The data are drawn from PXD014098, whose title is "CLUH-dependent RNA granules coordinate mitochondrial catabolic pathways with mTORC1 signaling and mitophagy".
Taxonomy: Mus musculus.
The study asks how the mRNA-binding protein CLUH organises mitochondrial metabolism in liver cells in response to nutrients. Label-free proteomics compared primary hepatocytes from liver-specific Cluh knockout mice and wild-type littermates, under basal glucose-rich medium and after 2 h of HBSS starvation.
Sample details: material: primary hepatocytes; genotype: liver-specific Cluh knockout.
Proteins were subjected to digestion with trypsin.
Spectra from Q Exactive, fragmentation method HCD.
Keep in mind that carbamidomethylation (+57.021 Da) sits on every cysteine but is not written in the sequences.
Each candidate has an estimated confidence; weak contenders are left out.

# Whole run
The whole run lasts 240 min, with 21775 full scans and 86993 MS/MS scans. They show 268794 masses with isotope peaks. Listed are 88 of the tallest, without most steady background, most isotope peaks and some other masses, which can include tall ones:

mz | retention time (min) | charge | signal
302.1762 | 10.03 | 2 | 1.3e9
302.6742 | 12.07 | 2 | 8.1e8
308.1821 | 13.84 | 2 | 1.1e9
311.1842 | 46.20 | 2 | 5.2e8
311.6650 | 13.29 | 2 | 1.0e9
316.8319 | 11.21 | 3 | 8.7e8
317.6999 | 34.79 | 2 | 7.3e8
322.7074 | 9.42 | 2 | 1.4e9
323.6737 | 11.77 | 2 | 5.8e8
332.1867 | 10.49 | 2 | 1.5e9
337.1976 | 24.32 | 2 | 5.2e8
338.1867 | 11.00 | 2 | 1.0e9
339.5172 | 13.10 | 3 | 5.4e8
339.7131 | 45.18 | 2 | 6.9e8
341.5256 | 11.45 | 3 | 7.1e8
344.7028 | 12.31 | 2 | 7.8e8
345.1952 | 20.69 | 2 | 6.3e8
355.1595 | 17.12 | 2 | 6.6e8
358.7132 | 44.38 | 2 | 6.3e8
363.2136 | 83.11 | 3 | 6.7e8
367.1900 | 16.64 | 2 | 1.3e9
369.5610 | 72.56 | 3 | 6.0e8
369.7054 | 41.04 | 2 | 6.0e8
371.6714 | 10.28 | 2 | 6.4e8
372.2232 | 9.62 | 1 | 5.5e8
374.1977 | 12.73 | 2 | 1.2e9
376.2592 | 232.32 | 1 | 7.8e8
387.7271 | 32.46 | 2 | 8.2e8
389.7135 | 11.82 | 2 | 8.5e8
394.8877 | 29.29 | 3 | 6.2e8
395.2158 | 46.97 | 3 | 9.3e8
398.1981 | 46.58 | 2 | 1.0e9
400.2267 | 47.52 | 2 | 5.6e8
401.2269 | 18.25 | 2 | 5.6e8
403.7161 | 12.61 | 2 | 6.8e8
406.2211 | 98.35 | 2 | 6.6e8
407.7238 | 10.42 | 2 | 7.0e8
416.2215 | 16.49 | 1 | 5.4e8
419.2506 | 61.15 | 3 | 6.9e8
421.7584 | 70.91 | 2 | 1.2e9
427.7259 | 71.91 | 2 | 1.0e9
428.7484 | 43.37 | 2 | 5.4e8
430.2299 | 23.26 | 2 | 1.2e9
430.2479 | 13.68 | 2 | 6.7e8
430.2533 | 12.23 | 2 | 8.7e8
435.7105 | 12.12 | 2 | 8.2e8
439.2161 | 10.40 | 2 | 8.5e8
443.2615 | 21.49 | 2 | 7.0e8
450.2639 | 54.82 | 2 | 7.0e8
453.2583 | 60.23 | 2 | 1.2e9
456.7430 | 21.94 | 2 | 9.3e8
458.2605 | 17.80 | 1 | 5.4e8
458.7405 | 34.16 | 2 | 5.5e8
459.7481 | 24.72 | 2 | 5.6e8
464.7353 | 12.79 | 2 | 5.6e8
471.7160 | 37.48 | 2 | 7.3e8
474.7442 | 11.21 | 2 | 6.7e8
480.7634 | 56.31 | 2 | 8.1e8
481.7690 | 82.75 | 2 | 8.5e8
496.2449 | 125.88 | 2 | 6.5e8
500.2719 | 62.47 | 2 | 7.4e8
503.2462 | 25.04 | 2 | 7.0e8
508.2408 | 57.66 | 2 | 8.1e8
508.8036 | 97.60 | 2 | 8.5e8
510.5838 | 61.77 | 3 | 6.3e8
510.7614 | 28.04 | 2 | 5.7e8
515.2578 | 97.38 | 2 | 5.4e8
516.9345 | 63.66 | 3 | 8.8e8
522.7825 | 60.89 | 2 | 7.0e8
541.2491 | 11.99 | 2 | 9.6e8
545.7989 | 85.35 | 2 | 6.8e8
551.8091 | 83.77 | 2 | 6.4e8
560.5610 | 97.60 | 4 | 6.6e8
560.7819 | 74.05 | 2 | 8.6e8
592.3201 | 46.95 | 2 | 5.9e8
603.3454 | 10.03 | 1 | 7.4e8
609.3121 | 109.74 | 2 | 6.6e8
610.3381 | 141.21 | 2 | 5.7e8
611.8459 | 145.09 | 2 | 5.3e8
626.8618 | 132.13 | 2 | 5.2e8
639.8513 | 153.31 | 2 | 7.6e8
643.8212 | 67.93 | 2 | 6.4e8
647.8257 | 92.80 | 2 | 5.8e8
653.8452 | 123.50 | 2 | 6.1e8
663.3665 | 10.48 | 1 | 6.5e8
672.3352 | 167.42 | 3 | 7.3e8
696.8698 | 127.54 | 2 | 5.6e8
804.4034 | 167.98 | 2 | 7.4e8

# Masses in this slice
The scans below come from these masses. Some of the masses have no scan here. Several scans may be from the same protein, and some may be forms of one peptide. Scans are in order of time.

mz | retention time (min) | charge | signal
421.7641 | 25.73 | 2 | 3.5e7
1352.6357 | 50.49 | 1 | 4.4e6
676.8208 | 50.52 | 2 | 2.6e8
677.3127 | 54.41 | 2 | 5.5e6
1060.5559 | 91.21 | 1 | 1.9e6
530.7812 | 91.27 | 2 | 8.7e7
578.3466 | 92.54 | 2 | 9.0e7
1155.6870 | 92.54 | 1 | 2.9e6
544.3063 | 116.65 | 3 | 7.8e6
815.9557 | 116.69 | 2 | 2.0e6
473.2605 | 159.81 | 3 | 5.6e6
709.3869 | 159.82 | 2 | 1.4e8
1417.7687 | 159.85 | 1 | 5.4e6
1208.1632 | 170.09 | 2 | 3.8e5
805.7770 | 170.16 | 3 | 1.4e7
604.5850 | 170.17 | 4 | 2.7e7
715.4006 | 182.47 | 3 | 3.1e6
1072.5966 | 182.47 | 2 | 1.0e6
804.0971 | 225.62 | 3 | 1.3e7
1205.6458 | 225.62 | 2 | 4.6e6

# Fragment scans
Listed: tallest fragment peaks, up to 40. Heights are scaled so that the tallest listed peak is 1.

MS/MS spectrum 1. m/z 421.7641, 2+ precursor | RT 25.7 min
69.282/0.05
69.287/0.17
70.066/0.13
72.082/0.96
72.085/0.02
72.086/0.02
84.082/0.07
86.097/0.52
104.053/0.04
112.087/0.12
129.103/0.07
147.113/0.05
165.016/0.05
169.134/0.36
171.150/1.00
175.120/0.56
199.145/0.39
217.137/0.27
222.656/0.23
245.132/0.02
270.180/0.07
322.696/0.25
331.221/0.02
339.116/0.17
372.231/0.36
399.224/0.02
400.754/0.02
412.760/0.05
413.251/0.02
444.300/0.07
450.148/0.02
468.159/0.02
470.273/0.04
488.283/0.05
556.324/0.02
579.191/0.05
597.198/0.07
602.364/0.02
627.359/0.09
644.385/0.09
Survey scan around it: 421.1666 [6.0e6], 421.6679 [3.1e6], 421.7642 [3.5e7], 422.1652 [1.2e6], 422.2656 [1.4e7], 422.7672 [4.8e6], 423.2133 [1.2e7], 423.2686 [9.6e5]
Ion assignments: y1 = 175.120 | y2 = 331.221 | y3 = 444.300 | y5 = 644.385 | y5(2+) = 322.696 | y6(2+) = 372.231 | b2 = 199.145 | b3 = 270.180 | b4 = 399.224 | y4-NH3 = 556.324 | y5-NH3 = 627.359 | a2 = 171.150 | precursor-H2O(2+) = 412.760 | precursor-NH3(2+) = 413.251 | internal AEIR = 470.273 | immonium V = 72.082 | immonium L/I = 86.097 | immonium R-NH3 = 112.087
Shortlist:
* VVAEIRR	99%
From: Peroxisomal multifunctional enzyme type 2 (Hsd17b4, P51660)

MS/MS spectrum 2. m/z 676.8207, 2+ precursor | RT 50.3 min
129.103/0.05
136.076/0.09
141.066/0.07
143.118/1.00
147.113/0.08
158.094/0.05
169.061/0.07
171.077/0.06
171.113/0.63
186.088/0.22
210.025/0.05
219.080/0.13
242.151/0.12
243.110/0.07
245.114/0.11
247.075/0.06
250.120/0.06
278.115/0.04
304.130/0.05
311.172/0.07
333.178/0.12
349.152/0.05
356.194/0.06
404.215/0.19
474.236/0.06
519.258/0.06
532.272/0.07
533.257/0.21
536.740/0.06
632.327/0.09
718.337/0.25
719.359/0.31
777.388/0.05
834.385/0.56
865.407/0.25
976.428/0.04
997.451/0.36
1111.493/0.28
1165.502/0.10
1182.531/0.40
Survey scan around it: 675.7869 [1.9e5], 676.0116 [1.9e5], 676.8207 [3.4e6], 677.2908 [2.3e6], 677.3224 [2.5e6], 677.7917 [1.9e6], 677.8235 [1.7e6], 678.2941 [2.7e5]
Ion assignments: y1 = 147.113 | y3 = 333.178 | y4 = 404.215 | y5 = 533.257 | y6 = 632.327 | y7 = 719.359 | y8 = 834.385 | y9 = 997.451 | y10 = 1111.493 | y11 = 1182.531 | b2 = 171.113 | b3 = 242.151 | b4 = 356.194 | b5 = 519.258 | y1-H2O = 129.103 | y11-NH3 = 1165.502 | a2 = 143.118 | internal AN-CO = 158.094 | internal AN = 186.088 | internal NY-CO = 250.120 | internal NY = 278.115 | internal ANY = 349.152 | immonium Y = 136.076
Shortlist:
* AVANYDSVEAGEK	99%
From: Peroxisomal multifunctional enzyme type 2 (Hsd17b4, P51660)

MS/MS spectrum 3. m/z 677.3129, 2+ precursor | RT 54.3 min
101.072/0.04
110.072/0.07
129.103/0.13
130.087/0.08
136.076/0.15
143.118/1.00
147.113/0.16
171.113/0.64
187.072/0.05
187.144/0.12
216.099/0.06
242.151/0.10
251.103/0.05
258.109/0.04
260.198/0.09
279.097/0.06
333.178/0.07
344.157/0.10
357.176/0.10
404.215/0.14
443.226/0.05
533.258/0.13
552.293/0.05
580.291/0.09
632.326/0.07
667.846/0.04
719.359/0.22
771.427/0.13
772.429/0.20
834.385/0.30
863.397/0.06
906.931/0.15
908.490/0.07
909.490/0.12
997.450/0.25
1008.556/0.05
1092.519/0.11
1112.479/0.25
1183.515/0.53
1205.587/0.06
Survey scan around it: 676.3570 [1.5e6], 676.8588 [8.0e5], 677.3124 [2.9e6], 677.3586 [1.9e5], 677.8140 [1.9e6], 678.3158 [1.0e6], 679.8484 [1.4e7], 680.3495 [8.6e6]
Compared with scan 2, the neutral mass is about 0.98 Da heavier. Shared peaks include that scan's y1, y3, y4, y5, y6, y7, y8 and y9. Moved by the same mass: that scan's b4 to 357.176, y10 to 1112.479, y11 to 1183.515.
Ion assignments: y1 = 147.113 | y3 = 333.178 | y4 = 404.215 | y5 = 533.258 | y6 = 632.326 | y7 = 719.359 | y8 = 834.385 | y9 = 997.450 | y10 = 1112.479 | y11 = 1183.515 | b2 = 171.113 | b3 = 242.151 | b4 = 357.176 | y1-H2O = 129.103 | y1-NH3 = 130.087 | a2 = 143.118 | internal AN(+0.98) = 187.072 | internal N(+0.98)Y-CO = 251.103 | internal EAG = 258.109 | internal N(+0.98)Y = 279.097 | immonium Y = 136.076
Shortlist:
* AVAN(+0.98)YDSVEAGEK	99%
From: Peroxisomal multifunctional enzyme type 2 (Hsd17b4, P51660)

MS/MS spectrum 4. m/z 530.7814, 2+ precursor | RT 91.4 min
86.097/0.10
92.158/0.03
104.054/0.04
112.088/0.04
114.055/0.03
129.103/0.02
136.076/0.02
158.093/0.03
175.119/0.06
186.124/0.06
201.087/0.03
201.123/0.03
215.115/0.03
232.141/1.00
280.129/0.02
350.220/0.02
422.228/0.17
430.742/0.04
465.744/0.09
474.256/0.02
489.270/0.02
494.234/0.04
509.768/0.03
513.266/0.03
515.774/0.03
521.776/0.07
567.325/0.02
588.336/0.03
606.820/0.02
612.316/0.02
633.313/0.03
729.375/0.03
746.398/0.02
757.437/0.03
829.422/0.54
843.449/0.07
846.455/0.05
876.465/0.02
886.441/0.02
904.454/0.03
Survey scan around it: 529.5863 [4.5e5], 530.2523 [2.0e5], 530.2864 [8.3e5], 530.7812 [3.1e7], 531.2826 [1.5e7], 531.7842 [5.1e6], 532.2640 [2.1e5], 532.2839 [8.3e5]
Ion assignments: y1 = 175.119 | y2 = 232.141 | y4 = 494.234 | y7(2+) = 430.742 | y8(2+) = 474.256 | b1 = 114.055 | b2 = 201.087 | b5 = 567.325 | b7 = 829.422 | b8 = 886.441 | y1-NH3 = 158.093 | y2-NH3 = 215.115 | y5-NH3 = 633.313 | y6-NH3 = 746.398 | y7-NH3 = 843.449 | y7-NH3(2+) = 422.228 | y8-NH3(2+) = 465.744 | b3-H2O = 280.129 | precursor-H2O(2+) = 521.776 | immonium L/I = 86.097 | immonium R-NH3 = 112.088
Shortlist:
* (+42.01)-ASPLRFDGR	99%
From: Peroxisomal multifunctional enzyme type 2 (Hsd17b4, P51660)

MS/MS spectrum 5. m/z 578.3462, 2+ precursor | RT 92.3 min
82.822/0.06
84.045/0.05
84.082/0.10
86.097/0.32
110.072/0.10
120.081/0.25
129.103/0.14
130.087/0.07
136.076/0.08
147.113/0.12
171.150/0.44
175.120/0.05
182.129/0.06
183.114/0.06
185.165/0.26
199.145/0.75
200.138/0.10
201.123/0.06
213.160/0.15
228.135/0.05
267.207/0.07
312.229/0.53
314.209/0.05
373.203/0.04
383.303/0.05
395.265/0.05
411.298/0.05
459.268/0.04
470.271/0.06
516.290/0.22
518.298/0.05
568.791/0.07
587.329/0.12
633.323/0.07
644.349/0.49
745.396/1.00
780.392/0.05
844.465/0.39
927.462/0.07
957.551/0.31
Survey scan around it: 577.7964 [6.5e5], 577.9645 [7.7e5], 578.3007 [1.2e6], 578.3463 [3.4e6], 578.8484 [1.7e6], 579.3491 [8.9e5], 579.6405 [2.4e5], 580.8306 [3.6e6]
Ion assignments: y1 = 175.120 | y5 = 459.268 | y6 = 516.290 | y7 = 587.329 | y8 = 644.349 | y9 = 745.396 | y9(2+) = 373.203 | y10 = 844.465 | y11 = 957.551 | b2 = 199.145 | b3 = 312.229 | b4 = 411.298 | y11-H2O(2+) = 470.271 | a2 = 171.150 | a4 = 383.303 | internal VT-H2O = 183.114 | internal VL-CO = 185.165 | internal VT = 201.123 | internal VL = 213.160 | internal GGL = 228.135 | internal LVT = 314.209 | immonium L/I = 86.097
Shortlist:
* VVLVTGAGGGLGR	99%
From: Peroxisomal multifunctional enzyme type 2 (Hsd17b4, P51660)

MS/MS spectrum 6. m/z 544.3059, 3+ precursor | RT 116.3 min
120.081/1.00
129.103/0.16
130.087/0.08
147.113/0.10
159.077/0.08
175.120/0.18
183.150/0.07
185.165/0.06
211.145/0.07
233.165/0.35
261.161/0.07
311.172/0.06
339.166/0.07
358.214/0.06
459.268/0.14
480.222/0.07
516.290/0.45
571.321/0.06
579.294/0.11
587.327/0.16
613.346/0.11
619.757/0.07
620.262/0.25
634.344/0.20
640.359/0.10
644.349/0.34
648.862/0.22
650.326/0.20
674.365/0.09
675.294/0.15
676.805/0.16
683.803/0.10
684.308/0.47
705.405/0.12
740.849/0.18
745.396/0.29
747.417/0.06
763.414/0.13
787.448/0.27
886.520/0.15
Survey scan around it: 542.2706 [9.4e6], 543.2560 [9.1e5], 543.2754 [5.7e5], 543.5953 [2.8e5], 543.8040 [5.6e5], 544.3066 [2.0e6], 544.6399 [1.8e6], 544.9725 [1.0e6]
Against scan 5, this peptide measures about 475.22 Da heavier. Shared peaks include that scan's y1, y5, y6, y7, y8 and y9. Moved by the same mass: that scan's b2 to 674.365 (b6 here), b3 to 787.448 (b7 here), b4 to 886.520 (b8 here).
Ion assignments: y1 = 175.120 | y5 = 459.268 | y6 = 516.290 | y7 = 587.327 | y8 = 644.349 | y9 = 745.396 | b6 = 674.365 | b7 = 787.448 | b8 = 886.520 | internal TG = 159.077 | immonium F = 120.081
Shortlist:
* FDGRVVLVTGAGGGLGR	99%
From: Peroxisomal multifunctional enzyme type 2 (Hsd17b4, P51660)

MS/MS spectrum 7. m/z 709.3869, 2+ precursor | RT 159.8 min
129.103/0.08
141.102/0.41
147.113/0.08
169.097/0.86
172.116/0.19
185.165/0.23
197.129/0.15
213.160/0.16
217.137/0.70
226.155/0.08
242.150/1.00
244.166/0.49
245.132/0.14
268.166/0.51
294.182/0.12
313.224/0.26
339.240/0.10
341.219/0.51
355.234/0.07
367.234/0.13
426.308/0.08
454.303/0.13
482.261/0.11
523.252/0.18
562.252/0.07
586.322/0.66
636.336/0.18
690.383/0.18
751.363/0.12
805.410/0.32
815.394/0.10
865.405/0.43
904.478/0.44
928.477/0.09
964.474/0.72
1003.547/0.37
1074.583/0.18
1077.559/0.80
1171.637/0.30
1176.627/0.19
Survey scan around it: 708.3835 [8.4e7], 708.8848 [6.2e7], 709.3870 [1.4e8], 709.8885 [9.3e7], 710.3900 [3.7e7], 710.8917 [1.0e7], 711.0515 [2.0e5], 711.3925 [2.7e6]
Ion assignments: y1 = 147.113 | y2 = 294.182 | y5 = 523.252 | y6 = 636.336 | y7 = 751.363 | y8 = 865.405 | y9 = 964.474 | y10 = 1077.559 | y11 = 1176.627 | b3 = 242.150 | b4 = 341.219 | b5 = 454.303 | y1-H2O = 129.103 | a4 = 313.224 | a5 = 426.308
Shortlist:
* GALVIVNDLGGDFK	99%
From: Peroxisomal multifunctional enzyme type 2 (Hsd17b4, P51660)

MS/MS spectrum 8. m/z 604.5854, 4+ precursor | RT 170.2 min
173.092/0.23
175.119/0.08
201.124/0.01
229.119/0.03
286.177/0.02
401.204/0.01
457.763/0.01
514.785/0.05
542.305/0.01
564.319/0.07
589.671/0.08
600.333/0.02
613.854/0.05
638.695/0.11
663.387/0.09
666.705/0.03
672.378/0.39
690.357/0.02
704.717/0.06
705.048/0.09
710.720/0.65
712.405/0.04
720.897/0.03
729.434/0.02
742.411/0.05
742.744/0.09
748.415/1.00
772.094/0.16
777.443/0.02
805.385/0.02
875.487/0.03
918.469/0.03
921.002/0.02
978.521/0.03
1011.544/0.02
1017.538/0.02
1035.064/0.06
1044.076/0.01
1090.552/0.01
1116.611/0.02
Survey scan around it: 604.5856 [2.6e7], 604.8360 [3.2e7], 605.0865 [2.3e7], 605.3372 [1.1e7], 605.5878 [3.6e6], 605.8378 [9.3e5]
Ion assignments: y1 = 175.119 | y6 = 729.434 | y8(2+) = 457.763 | y9(2+) = 514.785 | y10(2+) = 564.319 | y11(2+) = 613.854 | y12(2+) = 663.387 | y13(2+) = 720.897 | y14(2+) = 777.443 | y16(3+) = 589.671 | y17(3+) = 638.695 | y18(3+) = 672.378 | y19(3+) = 710.720 | y20(3+) = 748.415 | y21(3+) = 772.094 | b2 = 173.092 | b3 = 286.177 | b4 = 401.204 | b10 = 1090.552 | y4-NH3 = 542.305 | y6-NH3 = 712.405 | y9-NH3 = 1011.544 | y16-NH3(2+) = 875.487 | precursor-NH3(4+) = 600.333 | internal LD-CO = 201.124 | internal LD = 229.119
Shortlist:
* TALDTFGRIDVVVNNAGILRDR	99%
From: Peroxisomal multifunctional enzyme type 2 (Hsd17b4, P51660)

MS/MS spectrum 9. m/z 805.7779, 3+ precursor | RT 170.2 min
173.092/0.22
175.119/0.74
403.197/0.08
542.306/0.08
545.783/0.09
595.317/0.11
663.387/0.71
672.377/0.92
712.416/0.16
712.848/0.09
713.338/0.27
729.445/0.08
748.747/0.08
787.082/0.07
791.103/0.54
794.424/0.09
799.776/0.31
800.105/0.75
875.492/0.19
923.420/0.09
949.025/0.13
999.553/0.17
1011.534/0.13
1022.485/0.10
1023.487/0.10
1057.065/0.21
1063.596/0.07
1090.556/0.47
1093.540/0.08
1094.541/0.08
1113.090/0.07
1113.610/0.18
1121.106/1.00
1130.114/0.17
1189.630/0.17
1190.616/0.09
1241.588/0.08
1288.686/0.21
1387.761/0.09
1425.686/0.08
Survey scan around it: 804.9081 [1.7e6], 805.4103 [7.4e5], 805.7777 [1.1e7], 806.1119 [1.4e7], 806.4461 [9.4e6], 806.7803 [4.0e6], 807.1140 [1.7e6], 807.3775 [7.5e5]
Same neutral mass as scan 8, at another charge and at about the same time. Shared peaks include scan 8's b2, b10, y1, y6 and y12(2+).
Ion assignments: y1 = 175.119 | y6 = 729.445 | y12(2+) = 663.387 | b2 = 173.092 | b10 = 1090.556 | b10(2+) = 545.783 | b11 = 1189.630 | b11(2+) = 595.317 | b12 = 1288.686 | b13 = 1387.761 | b20(2+) = 1063.596 | b21(2+) = 1121.106 | y4-NH3 = 542.306 | y6-NH3 = 712.416 | y9-NH3 = 1011.534 | y16-NH3(2+) = 875.492 | y17-NH3(2+) = 949.025 | y18-NH3(2+) = 999.553 | y19-NH3(2+) = 1057.065 | y20-NH3(2+) = 1113.610 | precursor-H2O(3+) = 799.776 | precursor-NH3(3+) = 800.105
Shortlist:
* TALDTFGRIDVVVNNAGILRDR	90%
From: Peroxisomal multifunctional enzyme type 2 (Hsd17b4, P51660)

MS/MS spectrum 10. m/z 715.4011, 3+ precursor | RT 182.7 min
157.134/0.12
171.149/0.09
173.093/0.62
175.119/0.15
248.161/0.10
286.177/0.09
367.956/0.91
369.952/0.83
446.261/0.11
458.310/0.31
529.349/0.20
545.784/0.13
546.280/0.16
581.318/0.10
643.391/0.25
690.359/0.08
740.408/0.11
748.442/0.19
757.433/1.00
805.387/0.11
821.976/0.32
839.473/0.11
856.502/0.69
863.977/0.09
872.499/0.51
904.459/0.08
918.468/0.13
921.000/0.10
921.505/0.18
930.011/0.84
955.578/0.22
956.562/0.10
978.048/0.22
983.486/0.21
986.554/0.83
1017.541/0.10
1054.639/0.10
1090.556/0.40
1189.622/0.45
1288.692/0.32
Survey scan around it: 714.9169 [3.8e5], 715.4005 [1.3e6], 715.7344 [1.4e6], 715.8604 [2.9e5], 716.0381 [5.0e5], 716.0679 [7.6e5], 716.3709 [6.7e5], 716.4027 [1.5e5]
Relative to scan 9, this peptide measures about 271.13 Da lighter. The peaks in common include that scan's b2, b10, b10(2+), b11, b12 and y1. Moved by the same mass: that scan's y6 to 458.310 (y4 here).
Ion assignments: y1 = 175.119 | y4 = 458.310 | y5 = 529.349 | y6 = 643.391 | y7 = 757.433 | y8 = 856.502 | y9 = 955.578 | y10 = 1054.639 | y14(2+) = 748.442 | y15(2+) = 821.976 | y16(2+) = 872.499 | y17(2+) = 930.011 | y18(2+) = 986.554 | b2 = 173.093 | b3 = 286.177 | b10 = 1090.556 | b10(2+) = 545.784 | b11 = 1189.622 | b12 = 1288.692 | y7-NH3 = 740.408 | y8-NH3 = 839.473 | y17-H2O(2+) = 921.000 | y17-NH3(2+) = 921.505 | y18-NH3(2+) = 978.048
Shortlist:
* TALDTFGRIDVVVNNAGILR	99%
From: Peroxisomal multifunctional enzyme type 2 (Hsd17b4, P51660)

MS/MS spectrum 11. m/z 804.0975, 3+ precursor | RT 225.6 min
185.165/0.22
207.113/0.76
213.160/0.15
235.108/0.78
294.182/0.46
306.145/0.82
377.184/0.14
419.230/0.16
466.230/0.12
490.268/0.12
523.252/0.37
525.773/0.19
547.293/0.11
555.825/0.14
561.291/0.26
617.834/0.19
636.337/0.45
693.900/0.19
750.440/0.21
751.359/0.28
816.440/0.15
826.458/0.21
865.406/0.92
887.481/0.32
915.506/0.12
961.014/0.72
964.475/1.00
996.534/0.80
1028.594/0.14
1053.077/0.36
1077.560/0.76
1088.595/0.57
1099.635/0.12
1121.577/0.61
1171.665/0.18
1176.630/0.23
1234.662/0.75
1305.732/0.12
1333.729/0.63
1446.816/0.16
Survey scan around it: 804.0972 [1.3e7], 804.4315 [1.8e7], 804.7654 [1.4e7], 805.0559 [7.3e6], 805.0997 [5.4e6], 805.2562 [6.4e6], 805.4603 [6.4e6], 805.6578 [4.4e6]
Against scan 7, this peptide measures about 992.51 Da heavier. Recurring here: scan 7's y2, y5, y6, y7, y8, y9, y10 and y11. Moved by the same mass: that scan's b3 to 1234.662 (b12 here), b4 to 1333.729 (b13 here), b5 to 1446.816 (b14 here).
Ion assignments: y2 = 294.182 | y4 = 466.230 | y5 = 523.252 | y6 = 636.337 | y7 = 751.359 | y8 = 865.406 | y9 = 964.475 | y10 = 1077.560 | y11 = 1176.630 | y17(2+) = 887.481 | y18(2+) = 961.014 | y19(2+) = 996.534 | y20(2+) = 1053.077 | y21(2+) = 1088.595 | b2 = 235.108 | b3 = 306.145 | b4 = 419.230 | b5 = 490.268 | b10(2+) = 525.773 | b11 = 1121.577 | b11(2+) = 561.291 | b12 = 1234.662 | b12(2+) = 617.834 | b13 = 1333.729 | b14 = 1446.816 | a2 = 207.113 | a13 = 1305.732 | internal LV-CO = 185.165 | internal LV = 213.160
Shortlist:
* AYALAFAERGALVIVNDLGGDFK	99%
From: Peroxisomal multifunctional enzyme type 2 (Hsd17b4, P51660)

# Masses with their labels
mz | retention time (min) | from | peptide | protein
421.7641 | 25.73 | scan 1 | VVAEIRR | Hsd17b4
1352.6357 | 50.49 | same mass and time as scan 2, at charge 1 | AVANYDSVEAGEK | Hsd17b4
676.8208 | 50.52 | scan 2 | AVANYDSVEAGEK | Hsd17b4
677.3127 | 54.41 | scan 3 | AVAN(+0.98)YDSVEAGEK | Hsd17b4
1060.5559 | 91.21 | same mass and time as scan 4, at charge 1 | (+42.01)-ASPLRFDGR | Hsd17b4
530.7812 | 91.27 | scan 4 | (+42.01)-ASPLRFDGR | Hsd17b4
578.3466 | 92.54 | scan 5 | VVLVTGAGGGLGR | Hsd17b4
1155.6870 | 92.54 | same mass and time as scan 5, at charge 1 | VVLVTGAGGGLGR | Hsd17b4
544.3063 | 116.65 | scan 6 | FDGRVVLVTGAGGGLGR | Hsd17b4
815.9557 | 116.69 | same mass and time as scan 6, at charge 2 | FDGRVVLVTGAGGGLGR | Hsd17b4
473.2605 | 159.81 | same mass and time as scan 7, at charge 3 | GALVIVNDLGGDFK | Hsd17b4
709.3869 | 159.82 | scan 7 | GALVIVNDLGGDFK | Hsd17b4
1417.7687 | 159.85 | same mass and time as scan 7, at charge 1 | GALVIVNDLGGDFK | Hsd17b4
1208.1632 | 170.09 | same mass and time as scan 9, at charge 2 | TALDTFGRIDVVVNNAGILRDR | Hsd17b4
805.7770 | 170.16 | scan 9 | TALDTFGRIDVVVNNAGILRDR | Hsd17b4
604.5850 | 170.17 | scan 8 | TALDTFGRIDVVVNNAGILRDR | Hsd17b4
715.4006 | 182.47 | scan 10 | TALDTFGRIDVVVNNAGILR | Hsd17b4
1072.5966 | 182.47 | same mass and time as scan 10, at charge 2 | TALDTFGRIDVVVNNAGILR | Hsd17b4
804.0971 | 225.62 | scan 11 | AYALAFAERGALVIVNDLGGDFK | Hsd17b4
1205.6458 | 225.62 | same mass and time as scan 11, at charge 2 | AYALAFAERGALVIVNDLGGDFK | Hsd17b4

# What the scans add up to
- Scans 1, 2, 3, 4, 5, 6, 7, 8, 9, 10 and 11: 9 peptides of Peroxisomal multifunctional enzyme type 2 (Hsd17b4, P51660). These scans cover residues 2-46, 58-64, 69-81 and 85-106 of its 735 residues.